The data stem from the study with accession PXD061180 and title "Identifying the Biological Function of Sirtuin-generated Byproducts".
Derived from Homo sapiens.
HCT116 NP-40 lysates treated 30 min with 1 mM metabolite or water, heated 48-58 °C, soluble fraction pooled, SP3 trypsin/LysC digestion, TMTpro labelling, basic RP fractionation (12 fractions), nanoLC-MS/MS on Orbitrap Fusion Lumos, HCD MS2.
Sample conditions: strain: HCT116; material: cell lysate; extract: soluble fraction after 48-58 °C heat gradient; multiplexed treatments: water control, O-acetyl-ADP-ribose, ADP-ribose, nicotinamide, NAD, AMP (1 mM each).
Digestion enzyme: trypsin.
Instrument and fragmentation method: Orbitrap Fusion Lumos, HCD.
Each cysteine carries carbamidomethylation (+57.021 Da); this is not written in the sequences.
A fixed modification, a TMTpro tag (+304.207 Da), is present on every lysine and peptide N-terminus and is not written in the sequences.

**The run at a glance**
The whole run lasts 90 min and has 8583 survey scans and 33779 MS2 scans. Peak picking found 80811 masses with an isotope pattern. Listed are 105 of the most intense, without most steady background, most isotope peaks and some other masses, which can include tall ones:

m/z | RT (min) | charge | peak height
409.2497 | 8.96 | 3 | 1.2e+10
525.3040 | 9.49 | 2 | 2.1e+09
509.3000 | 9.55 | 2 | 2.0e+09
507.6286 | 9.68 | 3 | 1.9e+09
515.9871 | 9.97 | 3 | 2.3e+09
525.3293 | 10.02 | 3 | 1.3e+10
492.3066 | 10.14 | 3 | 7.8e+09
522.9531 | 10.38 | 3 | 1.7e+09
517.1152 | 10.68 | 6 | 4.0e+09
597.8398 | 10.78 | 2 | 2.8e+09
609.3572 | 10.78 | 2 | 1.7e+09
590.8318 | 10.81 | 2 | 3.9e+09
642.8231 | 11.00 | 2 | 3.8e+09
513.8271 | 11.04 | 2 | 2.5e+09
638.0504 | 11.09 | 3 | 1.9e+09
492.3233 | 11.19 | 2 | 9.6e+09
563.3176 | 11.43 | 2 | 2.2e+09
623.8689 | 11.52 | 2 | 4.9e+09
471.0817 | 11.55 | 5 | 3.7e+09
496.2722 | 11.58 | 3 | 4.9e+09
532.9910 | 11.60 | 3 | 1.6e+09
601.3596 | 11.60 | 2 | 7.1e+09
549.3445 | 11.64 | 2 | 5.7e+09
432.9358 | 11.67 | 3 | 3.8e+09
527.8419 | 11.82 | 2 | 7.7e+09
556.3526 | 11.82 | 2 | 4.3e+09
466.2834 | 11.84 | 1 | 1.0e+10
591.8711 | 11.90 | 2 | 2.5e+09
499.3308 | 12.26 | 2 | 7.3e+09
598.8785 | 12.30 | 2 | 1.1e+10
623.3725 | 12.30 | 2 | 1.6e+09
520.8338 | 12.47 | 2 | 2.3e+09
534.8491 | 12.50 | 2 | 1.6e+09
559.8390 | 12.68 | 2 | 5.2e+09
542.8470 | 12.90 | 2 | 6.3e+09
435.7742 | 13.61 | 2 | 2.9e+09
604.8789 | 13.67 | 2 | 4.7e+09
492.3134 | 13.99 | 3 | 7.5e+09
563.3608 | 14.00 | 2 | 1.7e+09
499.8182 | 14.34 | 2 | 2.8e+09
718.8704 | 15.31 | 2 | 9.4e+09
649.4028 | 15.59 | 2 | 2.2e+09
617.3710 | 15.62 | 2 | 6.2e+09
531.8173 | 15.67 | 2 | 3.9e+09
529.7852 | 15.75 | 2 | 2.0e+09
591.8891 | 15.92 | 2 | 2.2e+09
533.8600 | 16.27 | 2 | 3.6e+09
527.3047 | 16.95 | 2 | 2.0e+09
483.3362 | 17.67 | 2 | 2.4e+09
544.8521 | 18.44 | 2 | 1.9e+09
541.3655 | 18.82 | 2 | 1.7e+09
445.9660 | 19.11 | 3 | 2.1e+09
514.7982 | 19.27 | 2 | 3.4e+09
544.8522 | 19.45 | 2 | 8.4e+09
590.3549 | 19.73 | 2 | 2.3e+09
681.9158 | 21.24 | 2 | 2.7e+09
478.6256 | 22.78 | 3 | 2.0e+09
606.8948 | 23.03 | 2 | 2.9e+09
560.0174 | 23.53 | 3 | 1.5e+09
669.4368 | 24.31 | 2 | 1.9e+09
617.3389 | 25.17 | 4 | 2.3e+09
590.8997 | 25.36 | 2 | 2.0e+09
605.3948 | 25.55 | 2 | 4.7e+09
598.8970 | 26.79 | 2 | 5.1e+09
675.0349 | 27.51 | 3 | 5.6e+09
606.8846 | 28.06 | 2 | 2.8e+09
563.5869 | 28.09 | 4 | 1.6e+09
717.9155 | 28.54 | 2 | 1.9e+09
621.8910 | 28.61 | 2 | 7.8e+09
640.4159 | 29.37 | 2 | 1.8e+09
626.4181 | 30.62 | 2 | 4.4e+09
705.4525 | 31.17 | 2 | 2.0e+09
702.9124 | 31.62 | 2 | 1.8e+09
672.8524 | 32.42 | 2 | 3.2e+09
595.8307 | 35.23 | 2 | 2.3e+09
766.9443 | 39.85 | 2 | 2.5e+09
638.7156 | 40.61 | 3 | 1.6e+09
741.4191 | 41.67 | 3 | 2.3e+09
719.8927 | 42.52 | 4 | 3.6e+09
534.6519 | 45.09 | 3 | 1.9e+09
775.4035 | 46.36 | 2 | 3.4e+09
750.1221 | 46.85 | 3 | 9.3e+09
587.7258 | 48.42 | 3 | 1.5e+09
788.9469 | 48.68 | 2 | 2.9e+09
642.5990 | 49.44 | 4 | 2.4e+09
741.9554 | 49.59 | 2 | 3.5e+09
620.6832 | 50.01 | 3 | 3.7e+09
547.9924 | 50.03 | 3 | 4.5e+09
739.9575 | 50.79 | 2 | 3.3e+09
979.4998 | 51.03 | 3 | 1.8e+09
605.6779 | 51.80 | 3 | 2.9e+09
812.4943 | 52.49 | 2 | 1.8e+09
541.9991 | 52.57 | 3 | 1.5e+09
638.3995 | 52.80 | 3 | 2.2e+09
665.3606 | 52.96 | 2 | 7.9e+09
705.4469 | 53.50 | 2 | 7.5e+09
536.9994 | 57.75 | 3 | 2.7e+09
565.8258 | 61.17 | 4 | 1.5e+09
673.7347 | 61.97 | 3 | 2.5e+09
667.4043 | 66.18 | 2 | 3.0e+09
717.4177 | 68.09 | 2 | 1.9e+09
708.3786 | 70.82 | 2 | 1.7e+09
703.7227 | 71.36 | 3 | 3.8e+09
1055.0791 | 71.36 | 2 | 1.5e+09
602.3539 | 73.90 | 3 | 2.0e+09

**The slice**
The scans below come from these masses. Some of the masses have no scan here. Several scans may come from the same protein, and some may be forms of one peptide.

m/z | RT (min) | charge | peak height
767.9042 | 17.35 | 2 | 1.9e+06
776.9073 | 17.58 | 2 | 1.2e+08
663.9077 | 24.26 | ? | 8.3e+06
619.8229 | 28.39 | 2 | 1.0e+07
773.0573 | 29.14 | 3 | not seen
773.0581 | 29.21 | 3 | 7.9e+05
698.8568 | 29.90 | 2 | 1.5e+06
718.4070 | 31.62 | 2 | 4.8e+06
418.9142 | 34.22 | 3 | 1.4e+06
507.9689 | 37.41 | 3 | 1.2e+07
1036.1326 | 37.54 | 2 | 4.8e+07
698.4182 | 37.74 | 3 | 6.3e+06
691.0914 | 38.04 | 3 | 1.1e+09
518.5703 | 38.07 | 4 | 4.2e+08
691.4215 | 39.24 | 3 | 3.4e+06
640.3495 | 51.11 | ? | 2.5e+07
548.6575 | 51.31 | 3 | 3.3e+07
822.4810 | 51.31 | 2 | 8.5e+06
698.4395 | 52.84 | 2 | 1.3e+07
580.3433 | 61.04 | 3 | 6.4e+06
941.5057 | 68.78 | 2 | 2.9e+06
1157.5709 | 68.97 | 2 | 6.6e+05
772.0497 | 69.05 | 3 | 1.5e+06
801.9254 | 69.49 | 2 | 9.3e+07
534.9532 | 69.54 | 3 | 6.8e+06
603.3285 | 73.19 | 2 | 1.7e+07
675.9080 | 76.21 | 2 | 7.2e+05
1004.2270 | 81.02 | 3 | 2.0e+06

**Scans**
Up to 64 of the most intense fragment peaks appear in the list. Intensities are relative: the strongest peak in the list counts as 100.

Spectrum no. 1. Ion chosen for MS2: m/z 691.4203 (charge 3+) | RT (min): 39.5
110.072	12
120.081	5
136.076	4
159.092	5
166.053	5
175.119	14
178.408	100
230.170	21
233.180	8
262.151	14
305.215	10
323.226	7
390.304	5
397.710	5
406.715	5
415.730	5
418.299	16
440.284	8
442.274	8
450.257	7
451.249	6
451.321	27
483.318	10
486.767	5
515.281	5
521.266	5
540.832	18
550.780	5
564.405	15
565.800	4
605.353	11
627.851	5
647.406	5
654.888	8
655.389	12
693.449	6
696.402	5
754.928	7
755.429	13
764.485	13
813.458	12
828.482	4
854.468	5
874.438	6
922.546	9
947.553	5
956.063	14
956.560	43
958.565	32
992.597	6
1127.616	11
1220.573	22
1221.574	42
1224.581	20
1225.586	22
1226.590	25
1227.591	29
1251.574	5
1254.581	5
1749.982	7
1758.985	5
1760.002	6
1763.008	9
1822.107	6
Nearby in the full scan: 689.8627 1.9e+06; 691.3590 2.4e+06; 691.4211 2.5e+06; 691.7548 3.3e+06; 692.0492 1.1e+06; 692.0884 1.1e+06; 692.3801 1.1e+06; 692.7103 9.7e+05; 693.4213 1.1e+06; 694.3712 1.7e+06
Labelled peaks: 451.321 -> y(1), 540.832 -> b(4)++, 418.299 -> b(1), 564.405 -> y(2), 755.429 -> b(8)++ isotope, 764.485 -> y(4), 655.389 -> b(6)++ isotope, 605.353 -> b(5)++, 483.318 -> b(3)++, 305.215 -> intact tag, 654.888 -> b(6)++, 754.928 -> b(8)++, 992.597 -> y(6), 693.449 -> y(3), 390.304 -> a(1)
Proposed sequence: LKDDEVAQ[Deamidated]LK (99%)
Source protein: L-lactate dehydrogenase B chain (LDHB, P07195)

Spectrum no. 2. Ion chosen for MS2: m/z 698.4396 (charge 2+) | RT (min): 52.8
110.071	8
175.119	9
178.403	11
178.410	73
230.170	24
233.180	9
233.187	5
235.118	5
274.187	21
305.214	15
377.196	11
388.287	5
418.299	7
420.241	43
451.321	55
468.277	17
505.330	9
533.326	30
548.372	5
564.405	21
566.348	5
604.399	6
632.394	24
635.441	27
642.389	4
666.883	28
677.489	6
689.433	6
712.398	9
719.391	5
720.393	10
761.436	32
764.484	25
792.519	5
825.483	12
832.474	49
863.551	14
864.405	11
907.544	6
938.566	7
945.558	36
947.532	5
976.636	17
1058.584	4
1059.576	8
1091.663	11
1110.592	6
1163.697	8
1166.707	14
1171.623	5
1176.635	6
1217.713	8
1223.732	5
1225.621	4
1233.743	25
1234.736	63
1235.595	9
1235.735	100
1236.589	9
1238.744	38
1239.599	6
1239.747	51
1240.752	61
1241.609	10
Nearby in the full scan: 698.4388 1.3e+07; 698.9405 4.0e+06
Labelled peaks: 451.321 -> y(1), 832.474 -> b(5), 420.241 -> b(1), 945.558 -> b(6), 761.436 -> b(4), 533.326 -> b(2), 635.441 -> y(3), 764.484 -> y(4), 632.394 -> b(3), 564.405 -> y(2), 976.636 -> y(6), 305.214 -> intact tag, 863.551 -> y(5), 505.330 -> a(2), 604.399 -> a(3), 689.433 -> precursor-H2O++
Proposed sequence: DLVEALK (99%)
Source protein: Peroxisomal multifunctional enzyme type 2 (HSD17B4, P51659) (or a close relative)

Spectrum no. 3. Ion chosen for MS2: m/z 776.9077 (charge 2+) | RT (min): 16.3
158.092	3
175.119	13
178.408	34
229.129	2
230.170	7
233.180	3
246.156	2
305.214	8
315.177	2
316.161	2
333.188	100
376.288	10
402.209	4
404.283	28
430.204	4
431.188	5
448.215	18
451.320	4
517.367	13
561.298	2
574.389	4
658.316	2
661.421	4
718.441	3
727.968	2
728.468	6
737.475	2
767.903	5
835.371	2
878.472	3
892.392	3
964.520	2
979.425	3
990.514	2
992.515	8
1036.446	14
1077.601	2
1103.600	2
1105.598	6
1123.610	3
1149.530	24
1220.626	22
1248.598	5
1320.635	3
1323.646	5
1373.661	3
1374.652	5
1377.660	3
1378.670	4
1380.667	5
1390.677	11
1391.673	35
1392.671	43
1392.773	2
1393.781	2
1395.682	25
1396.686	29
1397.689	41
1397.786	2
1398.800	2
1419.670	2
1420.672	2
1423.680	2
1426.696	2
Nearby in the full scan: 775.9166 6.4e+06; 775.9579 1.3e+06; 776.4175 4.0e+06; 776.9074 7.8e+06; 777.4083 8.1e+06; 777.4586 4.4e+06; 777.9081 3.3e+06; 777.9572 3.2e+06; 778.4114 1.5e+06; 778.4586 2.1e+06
Labelled peaks: 333.188 -> y(3), 404.283 -> b(1), 1149.530 -> y(11), 1220.626 -> b(9), 448.215 -> y(4), 1036.446 -> y(10), 517.367 -> b(2), 175.119 -> y(1), 376.288 -> a(1), 992.515 -> b(7), 305.214 -> intact tag, 1105.598 -> b(8), 767.903 -> precursor-H2O++, 431.188 -> y(4)-NH3, 574.389 -> b(3), 430.204 -> y(4)-H2O, 661.421 -> b(4), 718.441 -> b(5), 979.425 -> y(9), 158.092 -> y(1)-NH3, 892.392 -> y(8), 878.472 -> b(6), 316.161 -> y(3)-NH3, 246.156 -> y(2), 229.129 -> y(2)-NH3, 561.298 -> y(5), 964.520 -> a(7), 658.316 -> y(6)-NH3, 1077.601 -> a(8), 315.177 -> y(3)-H2O, 835.371 -> y(7)
Proposed sequence: VIGSGCNLDSAR (99%)
Source protein: L-lactate dehydrogenase B chain (LDHB, P07195) (or a close relative)

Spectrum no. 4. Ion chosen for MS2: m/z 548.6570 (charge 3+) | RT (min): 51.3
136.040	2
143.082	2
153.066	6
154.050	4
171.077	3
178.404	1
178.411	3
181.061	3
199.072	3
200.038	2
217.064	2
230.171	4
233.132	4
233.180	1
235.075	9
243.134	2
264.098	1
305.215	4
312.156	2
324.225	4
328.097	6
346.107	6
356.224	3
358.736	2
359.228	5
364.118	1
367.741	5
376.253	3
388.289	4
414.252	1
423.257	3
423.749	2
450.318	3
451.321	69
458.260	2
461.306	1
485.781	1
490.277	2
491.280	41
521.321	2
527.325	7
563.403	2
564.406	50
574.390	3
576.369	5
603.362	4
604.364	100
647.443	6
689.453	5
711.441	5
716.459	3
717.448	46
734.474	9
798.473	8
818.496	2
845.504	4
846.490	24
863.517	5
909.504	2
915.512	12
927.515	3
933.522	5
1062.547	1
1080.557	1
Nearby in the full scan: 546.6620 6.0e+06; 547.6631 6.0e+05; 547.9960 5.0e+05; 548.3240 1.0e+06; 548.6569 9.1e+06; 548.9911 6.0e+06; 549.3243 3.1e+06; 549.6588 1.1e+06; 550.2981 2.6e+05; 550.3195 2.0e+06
Labelled peaks: 604.364 -> b(3), 451.321 -> y(1), 564.406 -> y(2), 717.448 -> b(4), 491.280 -> b(2), 846.490 -> b(5), 915.512 -> b(6)-H2O, 734.474 -> y(4)-CH4SO, 235.075 -> SM[Oxidation] internal, 798.473 -> y(4), 527.325 -> precursor-CH4SO+++, 647.443 -> y(3)-CH4SO, 346.107 -> ESM[Oxidation]-H2O internal, 933.522 -> b(6), 689.453 -> a(4), 863.517 -> y(5)-CH4SO, 576.369 -> a(3), 711.441 -> y(3), 324.225 -> y(3)-CH4SO++, 305.215 -> intact tag, 376.253 -> b(1), 927.515 -> y(5), 356.224 -> y(3)++, 217.064 -> SM[Oxidation]-H2O internal, 818.496 -> a(5), 909.504 -> y(5)-H2O, 243.134 -> IE internal, 1080.557 -> b(7), 1062.547 -> b(7)-H2O, 364.118 -> ESM[Oxidation] internal
Proposed sequence: ADLIESM[Oxidation]LK (99%)
Source protein: L-lactate dehydrogenase B chain (LDHB, P07195)

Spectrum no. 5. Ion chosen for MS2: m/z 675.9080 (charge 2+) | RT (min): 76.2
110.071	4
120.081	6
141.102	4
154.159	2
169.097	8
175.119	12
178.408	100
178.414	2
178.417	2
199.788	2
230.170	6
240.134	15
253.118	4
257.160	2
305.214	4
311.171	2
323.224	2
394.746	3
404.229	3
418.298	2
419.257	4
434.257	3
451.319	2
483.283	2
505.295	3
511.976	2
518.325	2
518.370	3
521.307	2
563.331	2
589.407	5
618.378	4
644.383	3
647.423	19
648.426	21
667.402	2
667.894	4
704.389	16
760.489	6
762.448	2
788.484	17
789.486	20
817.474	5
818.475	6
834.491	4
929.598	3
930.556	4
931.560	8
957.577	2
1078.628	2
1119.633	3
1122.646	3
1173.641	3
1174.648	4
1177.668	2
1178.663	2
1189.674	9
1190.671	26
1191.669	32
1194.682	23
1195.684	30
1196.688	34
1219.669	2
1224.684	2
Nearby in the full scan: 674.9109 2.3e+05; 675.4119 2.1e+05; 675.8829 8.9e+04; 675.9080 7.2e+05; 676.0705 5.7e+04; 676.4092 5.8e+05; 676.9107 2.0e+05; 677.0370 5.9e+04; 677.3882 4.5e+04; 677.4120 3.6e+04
Labelled peaks: 647.423 -> y(5), 704.389 -> b(4), 175.119 -> y(1), 120.081 -> immonium F, 817.474 -> b(5), 419.257 -> b(1), 930.556 -> b(6), 305.214 -> intact tag, 404.229 -> y(3)-NH3, 257.160 -> y(2)-NH3, 518.325 -> b(2), 762.448 -> y(6)
Proposed sequence: NVADILFVR (90%)
Source protein: Ubiquitin carboxyl-terminal hydrolase 9X (USP9X, Q93008)

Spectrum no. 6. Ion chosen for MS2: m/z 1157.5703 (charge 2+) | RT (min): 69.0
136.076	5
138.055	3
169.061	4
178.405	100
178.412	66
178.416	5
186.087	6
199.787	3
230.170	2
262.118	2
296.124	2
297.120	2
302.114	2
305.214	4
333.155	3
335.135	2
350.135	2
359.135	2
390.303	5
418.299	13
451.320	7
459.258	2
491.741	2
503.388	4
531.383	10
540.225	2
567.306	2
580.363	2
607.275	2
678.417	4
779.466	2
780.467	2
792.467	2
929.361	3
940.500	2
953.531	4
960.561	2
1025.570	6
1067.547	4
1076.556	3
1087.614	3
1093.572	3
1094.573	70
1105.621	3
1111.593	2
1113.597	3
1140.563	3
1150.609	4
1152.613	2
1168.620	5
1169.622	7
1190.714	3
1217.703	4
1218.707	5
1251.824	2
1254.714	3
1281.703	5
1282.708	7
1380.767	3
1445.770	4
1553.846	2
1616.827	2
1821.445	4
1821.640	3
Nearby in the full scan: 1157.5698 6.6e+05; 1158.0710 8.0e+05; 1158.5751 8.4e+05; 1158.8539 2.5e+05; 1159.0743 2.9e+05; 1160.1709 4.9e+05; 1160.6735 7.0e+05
Labelled peaks: 418.299 -> b(1), 531.383 -> b(2), 1169.622 -> b(9) isotope, 1282.708 -> b(10) isotope, 1281.703 -> b(10), 1168.620 -> b(9), 390.303 -> a(1), 136.076 -> immonium Y, 1218.707 -> b(10)-CH4SO isotope, 953.531 -> b(6), 678.417 -> b(3), 503.388 -> a(2), 1217.703 -> b(10)-CH4SO, 1150.609 -> b(9)-H2O, 305.214 -> intact tag, 1380.767 -> b(11)-CH4SO, 1111.593 -> b(8), 779.466 -> b(4), 296.124 -> y(2), 350.135 -> y(3)-NH3
Proposed sequence: IIM[Oxidation]TSSASGIYGNFGQANY (95%)
Source protein: Peroxisomal multifunctional enzyme type 2 (HSD17B4, P51659)

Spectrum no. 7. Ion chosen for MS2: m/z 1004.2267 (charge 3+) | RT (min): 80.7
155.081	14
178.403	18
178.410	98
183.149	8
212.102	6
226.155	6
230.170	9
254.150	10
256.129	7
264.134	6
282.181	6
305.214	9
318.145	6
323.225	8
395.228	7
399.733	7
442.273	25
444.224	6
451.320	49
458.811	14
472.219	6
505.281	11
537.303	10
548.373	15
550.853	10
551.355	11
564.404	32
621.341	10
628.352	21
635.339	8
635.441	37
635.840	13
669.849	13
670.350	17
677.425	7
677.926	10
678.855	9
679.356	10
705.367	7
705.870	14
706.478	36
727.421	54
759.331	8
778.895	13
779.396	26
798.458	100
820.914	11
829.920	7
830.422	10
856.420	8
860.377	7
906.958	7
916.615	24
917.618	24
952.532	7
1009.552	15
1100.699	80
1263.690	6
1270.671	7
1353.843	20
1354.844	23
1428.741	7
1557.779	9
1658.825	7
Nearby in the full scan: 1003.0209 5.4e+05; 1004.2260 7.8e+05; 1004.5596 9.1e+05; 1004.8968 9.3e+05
Labelled peaks: 798.458 -> b(4), 1100.699 -> y(8), 727.421 -> b(3), 451.320 -> y(1), 635.441 -> y(3), 706.478 -> y(4), 564.404 -> y(2), 442.273 -> b(1), 917.618 -> y(6) isotope, 916.615 -> y(6), 1354.844 -> y(11) isotope, 628.352 -> b(2), 1353.843 -> y(11), 670.350 -> b(10)-H2O++ isotope, 1009.552 -> b(7), 155.081 -> PG internal, 458.811 -> y(6)++, 778.895 -> b(12)++, 669.849 -> b(10)-H2O++, 635.840 -> b(9)++ isotope, 551.355 -> y(8)++ isotope, 505.281 -> b(7)++, 677.926 -> y(11)++ isotope, 550.853 -> y(8)++, 537.303 -> PSPIAA internal, 679.356 -> b(10)++ isotope, 254.150 -> PGV internal, 305.214 -> intact tag, 678.855 -> b(10)++, 635.339 -> b(9)++, 399.733 -> b(4)++, 256.129 -> TPG internal, 677.425 -> y(11)++, 952.532 -> b(6), 705.367 -> b(11)-H2O++, 395.228 -> PSPI internal, 318.145 -> GPY internal, 472.219 -> PGGPY internal, 282.181 -> PIA internal, 212.102 -> PGG internal
Proposed sequence: HWVAPGGPYSAETPGVPSPIAALK (99%)
Source protein: Interferon regulatory factor 2-binding protein 1 (IRF2BP1, Q8IU81)

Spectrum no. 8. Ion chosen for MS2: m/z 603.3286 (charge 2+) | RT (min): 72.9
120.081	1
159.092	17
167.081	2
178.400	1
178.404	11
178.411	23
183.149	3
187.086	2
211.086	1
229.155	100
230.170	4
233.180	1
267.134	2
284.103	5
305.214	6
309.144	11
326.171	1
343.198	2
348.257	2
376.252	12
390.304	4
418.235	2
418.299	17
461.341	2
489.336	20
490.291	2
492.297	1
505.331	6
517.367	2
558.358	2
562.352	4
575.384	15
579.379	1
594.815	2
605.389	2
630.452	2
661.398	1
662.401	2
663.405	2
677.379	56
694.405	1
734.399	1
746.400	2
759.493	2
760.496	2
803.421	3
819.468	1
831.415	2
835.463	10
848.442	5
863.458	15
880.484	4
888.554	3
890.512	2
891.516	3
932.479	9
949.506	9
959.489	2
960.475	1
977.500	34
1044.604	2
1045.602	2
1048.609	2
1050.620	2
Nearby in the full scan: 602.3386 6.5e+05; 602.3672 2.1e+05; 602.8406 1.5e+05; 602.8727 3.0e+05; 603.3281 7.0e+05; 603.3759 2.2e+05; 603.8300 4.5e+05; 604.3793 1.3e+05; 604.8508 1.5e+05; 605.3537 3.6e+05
Labelled peaks: 229.155 -> y(2), 677.379 -> b(4), 977.500 -> b(6), 159.092 -> immonium W, 418.299 -> b(1), 863.458 -> b(5), 835.463 -> a(5), 949.506 -> a(6), 505.331 -> b(2), 305.214 -> intact tag, 562.352 -> b(3), 390.304 -> a(1), 594.815 -> precursor-NH3++, 959.489 -> b(6)-H2O, 343.198 -> y(3), 960.475 -> b(6)-NH3, 326.171 -> y(3)-NH3
Proposed sequence: LSGDWNPL (99%)
Source protein: Peroxisomal multifunctional enzyme type 2 (HSD17B4, P51659)

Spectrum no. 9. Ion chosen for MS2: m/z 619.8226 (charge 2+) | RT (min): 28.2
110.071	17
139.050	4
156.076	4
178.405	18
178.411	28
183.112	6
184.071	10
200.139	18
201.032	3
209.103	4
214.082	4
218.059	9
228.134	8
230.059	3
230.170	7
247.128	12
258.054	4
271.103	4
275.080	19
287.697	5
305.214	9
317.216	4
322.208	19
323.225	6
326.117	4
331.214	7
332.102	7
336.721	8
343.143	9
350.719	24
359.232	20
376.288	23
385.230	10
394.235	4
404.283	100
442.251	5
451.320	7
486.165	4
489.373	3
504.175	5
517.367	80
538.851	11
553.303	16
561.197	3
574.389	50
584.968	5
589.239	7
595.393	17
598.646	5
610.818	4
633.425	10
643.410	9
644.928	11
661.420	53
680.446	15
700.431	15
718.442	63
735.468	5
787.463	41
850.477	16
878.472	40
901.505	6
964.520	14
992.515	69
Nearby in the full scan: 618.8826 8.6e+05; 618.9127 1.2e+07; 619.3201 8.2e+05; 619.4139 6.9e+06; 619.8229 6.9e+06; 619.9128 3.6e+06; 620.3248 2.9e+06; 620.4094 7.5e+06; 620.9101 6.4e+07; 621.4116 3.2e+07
Against scan 3, this peptide measures about 314.17 Da lighter. Recurring here: scan 3's b(1), b(2), b(3), b(4), b(5), b(6) and b(7). Shifted by that mass: scan 3's y(5) to 247.128 (y(2) here).
Labelled peaks: 404.283 -> b(1), 517.367 -> b(2), 992.515 -> b(7), 718.442 -> b(5), 661.420 -> b(4), 574.389 -> b(3), 878.472 -> b(6), 376.288 -> a(1), 275.080 -> CN internal, 200.139 -> NL-CO internal, 850.477 -> a(6), 700.431 -> b(5)-H2O, 964.520 -> a(7), 247.128 -> y(2), 633.425 -> a(4), 218.059 -> GC internal, 643.410 -> b(4)-H2O, 305.214 -> intact tag, 228.134 -> NL internal, 332.102 -> GCN internal, 504.175 -> y(4)-NH3, 610.818 -> precursor-H2O++, 489.373 -> a(2), 561.197 -> y(5)-NH3
Proposed sequence: VIGSGCNLD (99%)
Source protein: L-lactate dehydrogenase B chain (LDHB, P07195) (or a close relative)

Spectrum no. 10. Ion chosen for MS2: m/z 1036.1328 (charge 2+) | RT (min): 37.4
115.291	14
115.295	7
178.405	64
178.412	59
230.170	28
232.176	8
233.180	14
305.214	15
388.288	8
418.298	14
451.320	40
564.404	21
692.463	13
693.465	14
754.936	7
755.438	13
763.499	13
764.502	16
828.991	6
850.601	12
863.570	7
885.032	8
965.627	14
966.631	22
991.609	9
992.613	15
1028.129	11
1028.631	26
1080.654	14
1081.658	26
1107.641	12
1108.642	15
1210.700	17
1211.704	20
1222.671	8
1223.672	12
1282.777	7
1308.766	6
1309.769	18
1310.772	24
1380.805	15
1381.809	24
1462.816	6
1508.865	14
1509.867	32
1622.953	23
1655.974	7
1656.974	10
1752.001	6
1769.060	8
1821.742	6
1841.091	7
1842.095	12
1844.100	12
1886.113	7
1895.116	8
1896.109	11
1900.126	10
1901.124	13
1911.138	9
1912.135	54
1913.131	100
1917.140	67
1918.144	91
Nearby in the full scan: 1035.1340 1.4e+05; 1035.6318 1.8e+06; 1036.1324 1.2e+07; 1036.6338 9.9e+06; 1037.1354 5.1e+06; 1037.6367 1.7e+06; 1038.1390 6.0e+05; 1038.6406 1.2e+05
Relative to scan 1, the neutral mass is about 0.99 Da lighter. Recurring here: scan 1's b(1), y(1) and y(2). Shifted by that mass: that scan's y(3) to 692.463, y(4) to 763.499, y(6) to 991.609.
Labelled peaks: 451.320 -> y(1), 564.404 -> y(2), 305.214 -> intact tag, 1080.654 -> b(4), 418.298 -> b(1), 965.627 -> b(3), 763.499 -> y(4), 692.463 -> y(3), 850.601 -> b(2), 991.609 -> y(6), 1308.766 -> b(6)
Proposed sequence: LKDDEVAQLK (90%)
Source protein: L-lactate dehydrogenase B chain (LDHB, P07195)

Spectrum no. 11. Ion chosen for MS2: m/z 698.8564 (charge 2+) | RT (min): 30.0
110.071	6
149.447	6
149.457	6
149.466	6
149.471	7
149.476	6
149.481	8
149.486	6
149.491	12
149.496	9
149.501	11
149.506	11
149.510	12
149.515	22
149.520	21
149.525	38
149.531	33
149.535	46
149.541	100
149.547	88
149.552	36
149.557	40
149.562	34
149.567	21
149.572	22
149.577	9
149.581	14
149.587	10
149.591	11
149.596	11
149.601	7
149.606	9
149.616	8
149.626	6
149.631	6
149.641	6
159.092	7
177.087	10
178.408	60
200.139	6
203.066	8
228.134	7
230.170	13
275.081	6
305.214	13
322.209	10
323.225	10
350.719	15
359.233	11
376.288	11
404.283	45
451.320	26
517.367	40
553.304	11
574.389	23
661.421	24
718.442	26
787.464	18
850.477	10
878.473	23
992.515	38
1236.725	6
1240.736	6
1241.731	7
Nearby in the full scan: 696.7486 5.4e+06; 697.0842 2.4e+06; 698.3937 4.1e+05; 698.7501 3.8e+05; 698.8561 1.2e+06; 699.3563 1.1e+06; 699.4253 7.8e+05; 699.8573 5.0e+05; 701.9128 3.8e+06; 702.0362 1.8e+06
Relative to scan 3, this peptide measures about 156.10 Da lighter. Shared peaks include that scan's b(1), b(2), b(3), b(4), b(5), b(6) and b(7). Shifted by that mass: that scan's y(3) to 177.087 (y(2) here).
Labelled peaks: 404.283 -> b(1), 517.367 -> b(2), 992.515 -> b(7), 718.442 -> b(5), 661.421 -> b(4), 574.389 -> b(3), 878.473 -> b(6), 305.214 -> intact tag, 376.288 -> a(1), 850.477 -> a(6), 177.087 -> y(2)
Proposed sequence: VIGSGCNLDSA (99%)
Source protein: L-lactate dehydrogenase B chain (LDHB, P07195) (or a close relative)

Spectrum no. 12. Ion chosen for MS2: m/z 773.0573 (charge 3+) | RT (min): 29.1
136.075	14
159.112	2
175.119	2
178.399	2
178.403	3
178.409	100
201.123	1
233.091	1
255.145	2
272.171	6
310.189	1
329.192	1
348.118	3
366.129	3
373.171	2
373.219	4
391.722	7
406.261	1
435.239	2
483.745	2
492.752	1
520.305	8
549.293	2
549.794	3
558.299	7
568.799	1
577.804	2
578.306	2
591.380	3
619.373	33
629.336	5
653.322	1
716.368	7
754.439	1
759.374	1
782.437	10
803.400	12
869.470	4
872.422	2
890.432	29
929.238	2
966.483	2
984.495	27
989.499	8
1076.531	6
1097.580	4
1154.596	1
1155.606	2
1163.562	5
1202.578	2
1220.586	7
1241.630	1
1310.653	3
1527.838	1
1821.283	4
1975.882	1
Labelled peaks: 619.373 -> b(3), 890.432 -> y(9), 984.495 -> b(6), 136.075 -> immonium Y, 803.400 -> y(8), 782.437 -> b(4), 520.305 -> b(2), 989.499 -> y(10), 558.299 -> y(5), 716.368 -> y(7), 1220.586 -> y(13), 1076.531 -> y(11), 272.171 -> y(2), 629.336 -> y(6), 1163.562 -> y(12), 869.470 -> b(5), 1097.580 -> b(7), 373.219 -> y(3), 591.380 -> a(3), 1310.653 -> b(10)-H2O, 348.118 -> YSD-H2O internal, 366.129 -> YSD internal, 966.483 -> b(6)-H2O, 373.171 -> SDLG internal, 175.119 -> y(1), 872.422 -> y(9)-H2O, 1202.578 -> y(13)-H2O, 1155.606 -> b(8) isotope, 255.145 -> y(2)-NH3, 1154.596 -> b(8), 406.261 -> b(1), 754.439 -> a(4), 1241.630 -> b(9)
Proposed sequence: TNVYSDLGSSVSSSAGQTPR (99%)
Source protein: Rab11 family-interacting protein 4 (RAB11FIP4, Q86YS3)

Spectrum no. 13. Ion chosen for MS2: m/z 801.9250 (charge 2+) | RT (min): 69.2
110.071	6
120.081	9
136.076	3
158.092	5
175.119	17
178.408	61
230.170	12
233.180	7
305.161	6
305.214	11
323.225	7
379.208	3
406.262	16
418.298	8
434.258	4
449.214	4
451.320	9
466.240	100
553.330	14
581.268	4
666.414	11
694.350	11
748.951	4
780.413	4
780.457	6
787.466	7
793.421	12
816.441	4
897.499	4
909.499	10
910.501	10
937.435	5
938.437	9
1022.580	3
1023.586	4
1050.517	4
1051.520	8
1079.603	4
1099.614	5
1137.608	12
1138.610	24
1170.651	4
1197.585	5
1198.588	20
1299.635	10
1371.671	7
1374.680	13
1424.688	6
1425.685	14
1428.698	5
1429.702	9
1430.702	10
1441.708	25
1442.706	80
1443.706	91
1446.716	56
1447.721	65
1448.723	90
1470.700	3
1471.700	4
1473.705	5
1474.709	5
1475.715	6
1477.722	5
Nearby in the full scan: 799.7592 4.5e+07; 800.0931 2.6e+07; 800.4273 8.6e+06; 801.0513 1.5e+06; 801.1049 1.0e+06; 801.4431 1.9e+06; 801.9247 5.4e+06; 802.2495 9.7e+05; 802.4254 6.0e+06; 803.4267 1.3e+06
Labelled peaks: 466.240 -> y(4), 175.119 -> y(1), 406.262 -> b(1), 553.330 -> b(2), 1137.608 -> b(7), 305.214 -> intact tag, 666.414 -> b(3), 694.350 -> y(6), 910.501 -> b(5) isotope, 909.499 -> b(5), 120.081 -> immonium F, 780.457 -> b(4), 305.161 -> y(2)-NH3, 937.435 -> y(8), 1197.585 -> y(10), 158.092 -> y(1)-NH3, 1050.517 -> y(9), 581.268 -> y(5), 449.214 -> y(4)-NH3, 379.208 -> y(3), 1022.580 -> b(6)
Proposed sequence: TFINELDSGFR (99%)
Source protein: Translin (TSN, Q15631)

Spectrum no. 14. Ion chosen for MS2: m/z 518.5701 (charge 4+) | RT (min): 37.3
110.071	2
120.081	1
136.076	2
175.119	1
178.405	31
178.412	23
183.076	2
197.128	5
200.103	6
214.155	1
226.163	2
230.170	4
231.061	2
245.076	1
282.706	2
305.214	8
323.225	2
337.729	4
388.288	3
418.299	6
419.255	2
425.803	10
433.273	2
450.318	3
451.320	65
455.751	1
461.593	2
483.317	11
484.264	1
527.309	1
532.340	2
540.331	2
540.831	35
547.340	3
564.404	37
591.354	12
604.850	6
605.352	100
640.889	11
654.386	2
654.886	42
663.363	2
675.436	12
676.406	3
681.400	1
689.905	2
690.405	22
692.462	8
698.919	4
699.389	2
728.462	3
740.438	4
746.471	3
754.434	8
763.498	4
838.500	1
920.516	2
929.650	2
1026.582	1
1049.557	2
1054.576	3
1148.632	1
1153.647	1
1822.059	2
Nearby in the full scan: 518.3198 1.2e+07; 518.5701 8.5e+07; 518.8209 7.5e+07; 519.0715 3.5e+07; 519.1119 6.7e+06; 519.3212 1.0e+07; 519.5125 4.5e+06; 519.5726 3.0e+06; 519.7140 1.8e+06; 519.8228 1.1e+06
The same neutral mass as scan 10, at another charge and at about the same time. The peaks in common include scan 10's b(1), y(1), y(2), y(3) and y(4).
Labelled peaks: 605.352 -> b(5)++, 451.320 -> y(1), 654.886 -> b(6)++, 564.404 -> y(2), 540.831 -> b(4)++, 690.405 -> b(7)++, 675.436 -> y(3)-NH3, 483.317 -> b(3)++, 425.803 -> b(2)++, 692.462 -> y(3), 754.434 -> b(8)++, 305.214 -> intact tag, 200.103 -> AQ internal, 418.299 -> b(1), 763.498 -> y(4), 746.471 -> y(4)-NH3, 282.706 -> y(2)++, 231.061 -> DD internal, 663.363 -> KDD internal, 226.163 -> y(1)++, 681.400 -> b(7)-H2O++, 245.076 -> DE internal
Proposed sequence: LKDDEVAQLK (99%)
Source protein: L-lactate dehydrogenase B chain (LDHB, P07195)

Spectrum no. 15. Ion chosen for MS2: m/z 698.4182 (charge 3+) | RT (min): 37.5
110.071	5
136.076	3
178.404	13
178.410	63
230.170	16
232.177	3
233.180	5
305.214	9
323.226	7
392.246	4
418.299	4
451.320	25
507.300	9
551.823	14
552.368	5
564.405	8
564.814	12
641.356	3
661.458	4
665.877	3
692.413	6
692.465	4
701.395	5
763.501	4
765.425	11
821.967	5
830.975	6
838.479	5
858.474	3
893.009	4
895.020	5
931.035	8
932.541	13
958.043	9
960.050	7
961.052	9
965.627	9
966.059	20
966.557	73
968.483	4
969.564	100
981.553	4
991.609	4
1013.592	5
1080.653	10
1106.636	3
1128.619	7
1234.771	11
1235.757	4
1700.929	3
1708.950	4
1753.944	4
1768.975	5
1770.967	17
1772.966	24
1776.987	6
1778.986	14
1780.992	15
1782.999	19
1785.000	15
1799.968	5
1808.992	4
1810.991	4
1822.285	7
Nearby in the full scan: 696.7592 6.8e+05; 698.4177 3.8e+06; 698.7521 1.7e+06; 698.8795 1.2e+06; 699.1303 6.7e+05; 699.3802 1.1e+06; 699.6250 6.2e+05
Compared with scan 14, the neutral mass is about 21.98 Da heavier. Shared peaks include scan 14's b(1), y(1), y(2), y(3) and y(4). Shifted by that mass, divided by the ion's charge: scan 14's b(6)++ to 665.877, b(7)++ to 701.395, b(8)++ to 765.425.
Labelled peaks: 451.320 -> y(1), 564.814 -> y(7)++, 765.425 -> b(8)++, 1080.653 -> b(4), 507.300 -> y(6)++, 965.627 -> b(3), 305.214 -> intact tag, 564.405 -> y(2), 1128.619 -> y(7), 692.413 -> precursor-H2O+++, 1013.592 -> y(6), 701.395 -> b(7)++, 821.967 -> b(9)++, 838.479 -> y(9)++, 692.465 -> y(3), 418.299 -> b(1), 763.501 -> y(4), 665.877 -> b(6)++
Proposed sequence: LKDDEVAQLK plus a sodium ion in place of a proton (+21.982 Da), site not determined (90%)
Source protein: L-lactate dehydrogenase B chain (LDHB, P07195)

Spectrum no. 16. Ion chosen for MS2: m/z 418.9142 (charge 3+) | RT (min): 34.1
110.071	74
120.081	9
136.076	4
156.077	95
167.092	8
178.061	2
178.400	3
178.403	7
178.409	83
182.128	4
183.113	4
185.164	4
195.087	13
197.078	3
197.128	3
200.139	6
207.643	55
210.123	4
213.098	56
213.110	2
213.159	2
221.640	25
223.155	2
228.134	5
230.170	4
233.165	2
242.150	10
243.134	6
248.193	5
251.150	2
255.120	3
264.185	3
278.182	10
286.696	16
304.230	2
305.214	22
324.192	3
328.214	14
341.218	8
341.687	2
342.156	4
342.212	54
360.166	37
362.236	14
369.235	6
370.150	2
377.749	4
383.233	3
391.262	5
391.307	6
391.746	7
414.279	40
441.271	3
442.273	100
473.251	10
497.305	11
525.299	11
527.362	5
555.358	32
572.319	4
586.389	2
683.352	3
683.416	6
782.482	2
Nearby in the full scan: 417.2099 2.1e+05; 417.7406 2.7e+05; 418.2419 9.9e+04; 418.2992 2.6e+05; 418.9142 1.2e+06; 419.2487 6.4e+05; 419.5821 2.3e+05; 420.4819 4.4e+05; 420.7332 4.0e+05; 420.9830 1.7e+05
Labelled peaks: 442.273 -> b(1), 156.077 -> y(1), 110.071 -> immonium H, 213.098 -> y(2), 342.212 -> b(3)++, 414.279 -> a(1), 360.166 -> y(3), 555.358 -> b(2), 221.640 -> b(1)++, 305.214 -> intact tag, 195.087 -> y(2)-H2O, 473.251 -> y(4), 242.150 -> LQ internal, 278.182 -> b(2)++, 120.081 -> immonium F, 341.218 -> LQV internal, 391.746 -> b(4)++, 683.416 -> b(3), 200.139 -> QV-CO internal, 228.134 -> QV internal, 527.362 -> a(2), 342.156 -> y(3)-H2O, 185.164 -> VI-CO internal, 572.319 -> y(5), 383.233 -> b(4)-NH3++, 683.352 -> y(6)-NH3, 213.159 -> VI internal, 782.482 -> b(4)
Proposed sequence: HLQVIFGH (99%)
Source protein: Ubiquitin carboxyl-terminal hydrolase 9X (USP9X, Q93008) (or a close relative)

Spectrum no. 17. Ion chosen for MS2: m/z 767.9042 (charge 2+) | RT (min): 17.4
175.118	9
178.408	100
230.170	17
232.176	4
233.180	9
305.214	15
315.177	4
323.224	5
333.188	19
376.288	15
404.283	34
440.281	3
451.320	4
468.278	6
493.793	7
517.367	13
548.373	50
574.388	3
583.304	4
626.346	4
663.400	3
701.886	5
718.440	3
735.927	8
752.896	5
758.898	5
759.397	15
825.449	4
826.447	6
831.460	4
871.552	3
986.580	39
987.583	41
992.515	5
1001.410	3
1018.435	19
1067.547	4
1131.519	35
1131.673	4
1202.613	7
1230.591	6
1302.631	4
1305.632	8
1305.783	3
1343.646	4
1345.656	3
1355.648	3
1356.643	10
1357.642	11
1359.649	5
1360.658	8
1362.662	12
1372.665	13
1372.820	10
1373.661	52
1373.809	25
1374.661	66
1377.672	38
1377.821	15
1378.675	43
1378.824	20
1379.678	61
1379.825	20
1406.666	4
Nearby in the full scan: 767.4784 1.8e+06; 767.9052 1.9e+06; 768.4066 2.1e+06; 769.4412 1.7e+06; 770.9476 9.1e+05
Against scan 3, this peptide measures about 18.01 Da lighter. Recurring here: that scan's b(1), b(2), b(3), b(5), b(7), y(1) and y(3). Shifted by that mass: scan 3's b(9) to 1202.613, y(10) to 1018.435, y(11) to 1131.519.
Labelled peaks: 1131.519 -> y(11), 404.283 -> b(1), 1018.435 -> y(10), 333.188 -> y(3), 376.288 -> a(1), 305.214 -> intact tag, 517.367 -> b(2), 175.118 -> y(1), 1202.613 -> b(9), 992.515 -> b(7), 758.898 -> precursor-H2O++, 315.177 -> y(3)-H2O, 1343.646 -> b(11)-NH3, 718.440 -> b(5), 1001.410 -> y(10)-NH3, 574.388 -> b(3)
Proposed sequence: VIGSGCNLD[Dehydrated]SAR (85%)
Source protein: L-lactate dehydrogenase B chain (LDHB, P07195) (or a close relative)

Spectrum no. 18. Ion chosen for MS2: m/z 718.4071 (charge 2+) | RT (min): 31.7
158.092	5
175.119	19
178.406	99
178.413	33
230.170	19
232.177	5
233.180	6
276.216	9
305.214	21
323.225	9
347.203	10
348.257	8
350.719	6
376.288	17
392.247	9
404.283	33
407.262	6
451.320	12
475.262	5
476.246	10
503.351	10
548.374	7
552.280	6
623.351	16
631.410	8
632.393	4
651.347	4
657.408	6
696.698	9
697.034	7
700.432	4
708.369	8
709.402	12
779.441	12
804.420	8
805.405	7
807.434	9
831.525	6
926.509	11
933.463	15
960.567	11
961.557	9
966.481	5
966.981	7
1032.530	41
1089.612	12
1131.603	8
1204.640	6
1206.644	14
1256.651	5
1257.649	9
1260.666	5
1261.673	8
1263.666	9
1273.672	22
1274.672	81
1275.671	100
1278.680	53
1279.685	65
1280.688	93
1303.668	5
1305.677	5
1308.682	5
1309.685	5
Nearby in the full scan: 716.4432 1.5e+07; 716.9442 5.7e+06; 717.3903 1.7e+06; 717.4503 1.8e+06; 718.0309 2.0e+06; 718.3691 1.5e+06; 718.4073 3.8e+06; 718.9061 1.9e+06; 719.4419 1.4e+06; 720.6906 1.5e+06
Labelled peaks: 1032.530 -> y(9), 404.283 -> b(1), 305.214 -> intact tag, 175.119 -> y(1), 376.288 -> a(1), 933.463 -> y(8), 709.402 -> precursor-H2O++, 1089.612 -> b(7), 960.567 -> b(6), 503.351 -> b(2), 476.246 -> y(4), 347.203 -> y(3), 631.410 -> b(3), 805.405 -> y(7), 831.525 -> b(5), 158.092 -> y(1)-NH3, 700.432 -> b(4)-H2O
Proposed sequence: VVQSLEQ[Deamidated]TAR (98%)
Source protein: Translin (TSN, Q15631)

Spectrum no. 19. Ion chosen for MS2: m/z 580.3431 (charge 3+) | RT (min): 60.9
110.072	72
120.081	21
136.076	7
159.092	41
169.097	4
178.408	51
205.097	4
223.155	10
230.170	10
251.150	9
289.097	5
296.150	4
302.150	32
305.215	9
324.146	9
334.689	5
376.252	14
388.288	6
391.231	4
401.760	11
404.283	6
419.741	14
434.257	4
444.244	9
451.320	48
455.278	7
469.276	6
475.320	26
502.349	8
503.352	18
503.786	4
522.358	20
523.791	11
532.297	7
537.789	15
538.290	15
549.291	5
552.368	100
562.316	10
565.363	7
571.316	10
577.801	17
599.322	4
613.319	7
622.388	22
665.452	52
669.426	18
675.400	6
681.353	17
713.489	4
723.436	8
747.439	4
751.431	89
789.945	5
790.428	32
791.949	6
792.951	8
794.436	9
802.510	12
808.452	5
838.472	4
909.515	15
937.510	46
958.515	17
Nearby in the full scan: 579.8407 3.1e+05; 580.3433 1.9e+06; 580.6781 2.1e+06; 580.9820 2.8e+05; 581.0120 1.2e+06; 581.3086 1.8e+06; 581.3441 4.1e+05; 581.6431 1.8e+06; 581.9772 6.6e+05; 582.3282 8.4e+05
Labelled peaks: 552.368 -> y(2), 751.431 -> b(4), 110.072 -> immonium H, 665.452 -> y(3), 451.320 -> y(1), 937.510 -> b(5), 159.092 -> immonium W, 475.320 -> b(2), 622.388 -> b(3), 120.081 -> immonium F, 538.290 -> b(6)++ isotope, 909.515 -> a(5), 537.789 -> b(6)++, 376.252 -> b(1), 802.510 -> y(4), 401.760 -> y(4)++, 223.155 -> HI-CO internal, 251.150 -> HI internal, 324.146 -> WH internal, 305.215 -> intact tag, 723.436 -> a(4), 296.150 -> WH-CO internal
Proposed sequence: AVFEWHITK (99%)
Source protein: Peroxisomal multifunctional enzyme type 2 (HSD17B4, P51659)

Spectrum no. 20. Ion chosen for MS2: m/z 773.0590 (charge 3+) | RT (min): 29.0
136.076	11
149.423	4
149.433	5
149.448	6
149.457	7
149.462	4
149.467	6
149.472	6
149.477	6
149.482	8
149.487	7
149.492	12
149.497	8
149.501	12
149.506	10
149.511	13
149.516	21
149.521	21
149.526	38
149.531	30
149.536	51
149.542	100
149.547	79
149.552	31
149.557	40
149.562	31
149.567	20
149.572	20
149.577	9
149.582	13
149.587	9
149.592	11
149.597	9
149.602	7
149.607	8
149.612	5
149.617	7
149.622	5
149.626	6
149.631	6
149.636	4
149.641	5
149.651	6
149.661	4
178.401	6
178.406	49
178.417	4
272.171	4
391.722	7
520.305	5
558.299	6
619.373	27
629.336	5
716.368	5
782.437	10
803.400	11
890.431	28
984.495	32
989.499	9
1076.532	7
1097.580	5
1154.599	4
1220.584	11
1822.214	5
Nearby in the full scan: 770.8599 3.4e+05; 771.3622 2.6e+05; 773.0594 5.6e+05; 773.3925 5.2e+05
Same precursor as scan 12 and at about the same time. Shared peaks include scan 12's y(5), y(6), y(7), y(8), y(9), y(10), y(11) and y(13).
Labelled peaks: 984.495 -> b(6), 890.431 -> y(9), 619.373 -> b(3), 803.400 -> y(8), 136.076 -> immonium Y, 1220.584 -> y(13), 782.437 -> b(4), 989.499 -> y(10), 1076.532 -> y(11), 558.299 -> y(5), 1097.580 -> b(7), 629.336 -> y(6), 716.368 -> y(7), 520.305 -> b(2), 1154.599 -> b(8), 272.171 -> y(2)
Proposed sequence: TNVYSDLGSSVSSSAGQTPR (99%)
Source protein: Rab11 family-interacting protein 4 (RAB11FIP4, Q86YS3)

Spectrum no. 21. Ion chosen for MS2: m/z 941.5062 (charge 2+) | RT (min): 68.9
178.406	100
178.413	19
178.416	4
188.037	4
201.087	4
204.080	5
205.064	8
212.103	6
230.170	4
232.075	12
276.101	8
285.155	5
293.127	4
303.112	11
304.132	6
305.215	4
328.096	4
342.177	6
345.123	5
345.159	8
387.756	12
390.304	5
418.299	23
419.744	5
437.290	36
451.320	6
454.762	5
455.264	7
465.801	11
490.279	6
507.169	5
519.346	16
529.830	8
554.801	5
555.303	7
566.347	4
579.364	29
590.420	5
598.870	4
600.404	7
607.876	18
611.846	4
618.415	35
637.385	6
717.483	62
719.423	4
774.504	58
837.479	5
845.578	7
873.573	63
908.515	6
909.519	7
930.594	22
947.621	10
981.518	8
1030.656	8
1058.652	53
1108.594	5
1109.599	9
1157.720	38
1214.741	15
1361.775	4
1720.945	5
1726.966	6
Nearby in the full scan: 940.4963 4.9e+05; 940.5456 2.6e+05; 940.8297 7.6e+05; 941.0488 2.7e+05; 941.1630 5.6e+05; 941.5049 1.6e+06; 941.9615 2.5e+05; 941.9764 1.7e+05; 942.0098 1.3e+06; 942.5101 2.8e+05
Labelled peaks: 873.573 -> b(6), 717.483 -> b(4), 774.504 -> b(5), 1058.652 -> b(8), 1157.720 -> b(9), 618.415 -> b(3), 418.299 -> b(1), 930.594 -> b(7), 519.346 -> b(2), 1214.741 -> b(10), 232.075 -> AC internal, 303.112 -> ACA internal, 345.159 -> CAI internal, 205.064 -> GM[Oxidation] internal, 276.101 -> GM[Oxidation]A internal, 1030.656 -> a(8), 845.578 -> a(6), 600.404 -> b(3)-H2O, 342.177 -> GVGQ internal, 304.132 -> VGM[Oxidation] internal, 390.304 -> a(1), 285.155 -> VGQ internal, 204.080 -> AC-CO internal, 590.420 -> a(3), 1361.775 -> b(11), 305.215 -> intact tag
Proposed sequence: ITVVGVGQVGM[Oxidation]ACAIS (99%)
Source protein: L-lactate dehydrogenase B chain (LDHB, P07195)

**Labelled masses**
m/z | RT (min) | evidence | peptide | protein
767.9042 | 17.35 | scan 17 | VIGSGCNLD[Dehydrated]SAR | LDHB (or a close relative)
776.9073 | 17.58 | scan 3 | VIGSGCNLDSAR | LDHB (or a close relative)
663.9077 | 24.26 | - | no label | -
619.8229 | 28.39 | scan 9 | VIGSGCNLD | LDHB (or a close relative)
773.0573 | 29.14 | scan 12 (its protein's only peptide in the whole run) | TNVYSDLGSSVSSSAGQTPR | RAB11FIP4 (rests on one peptide)
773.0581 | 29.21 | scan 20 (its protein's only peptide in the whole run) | TNVYSDLGSSVSSSAGQTPR | RAB11FIP4 (rests on one peptide)
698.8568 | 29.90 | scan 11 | VIGSGCNLDSA | LDHB (or a close relative)
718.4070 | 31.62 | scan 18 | VVQSLEQ[Deamidated]TAR | TSN
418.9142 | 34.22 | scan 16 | HLQVIFGH | USP9X (or a close relative)
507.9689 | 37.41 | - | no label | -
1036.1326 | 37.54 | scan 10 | LKDDEVAQLK | LDHB
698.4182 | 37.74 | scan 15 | LKDDEVAQLK, carrying a sodium ion in place of a proton (+21.982 Da) at an undetermined site | LDHB
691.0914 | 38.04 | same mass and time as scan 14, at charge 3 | LKDDEVAQLK | LDHB
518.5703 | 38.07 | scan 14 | LKDDEVAQLK | LDHB
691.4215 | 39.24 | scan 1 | LKDDEVAQ[Deamidated]LK | LDHB
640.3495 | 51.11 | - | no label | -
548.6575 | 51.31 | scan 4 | ADLIESM[Oxidation]LK | LDHB
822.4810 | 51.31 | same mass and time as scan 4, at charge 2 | ADLIESM[Oxidation]LK | LDHB
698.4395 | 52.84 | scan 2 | DLVEALK | HSD17B4 (or a close relative)
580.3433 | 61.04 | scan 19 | AVFEWHITK | HSD17B4
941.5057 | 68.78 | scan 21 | ITVVGVGQVGM[Oxidation]ACAIS | LDHB
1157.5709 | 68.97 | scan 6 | IIM[Oxidation]TSSASGIYGNFGQANY | HSD17B4
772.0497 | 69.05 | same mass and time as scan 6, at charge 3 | IIM[Oxidation]TSSASGIYGNFGQANY | HSD17B4
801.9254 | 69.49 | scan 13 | TFINELDSGFR | TSN
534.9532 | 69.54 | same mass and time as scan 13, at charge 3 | TFINELDSGFR | TSN
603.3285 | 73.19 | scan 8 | LSGDWNPL | HSD17B4
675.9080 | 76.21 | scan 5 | NVADILFVR | USP9X
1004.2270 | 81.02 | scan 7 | HWVAPGGPYSAETPGVPSPIAALK | IRF2BP1

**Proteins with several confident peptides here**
- Scans 1, 3, 4, 9, 10, 11, 14, 15, 17 and 21: 6 peptides of L-lactate dehydrogenase B chain (LDHB, P07195). These scans cover residues 24-39, 159-170, 258-266 and 309-318 of its 334 residues. 3 of the peptides could also come from a close relative.
- Scans 2, 6, 8 and 19: 4 peptides of Peroxisomal multifunctional enzyme type 2 (HSD17B4, P51659). These scans cover residues 146-164, 208-214, 507-514 and 648-656 of its 736 residues. 1 of the peptides could also come from a close relative.
- Scans 5 and 16: 2 peptides of Ubiquitin carboxyl-terminal hydrolase 9X (USP9X, Q93008). These scans cover residues 1646-1653 and 2274-2282 of its 2554 residues. 1 of the peptides could also come from a close relative.
- Scans 13 and 18: 2 peptides of Translin (TSN, Q15631). These scans cover residues 27-36 and 172-182 of its 228 residues.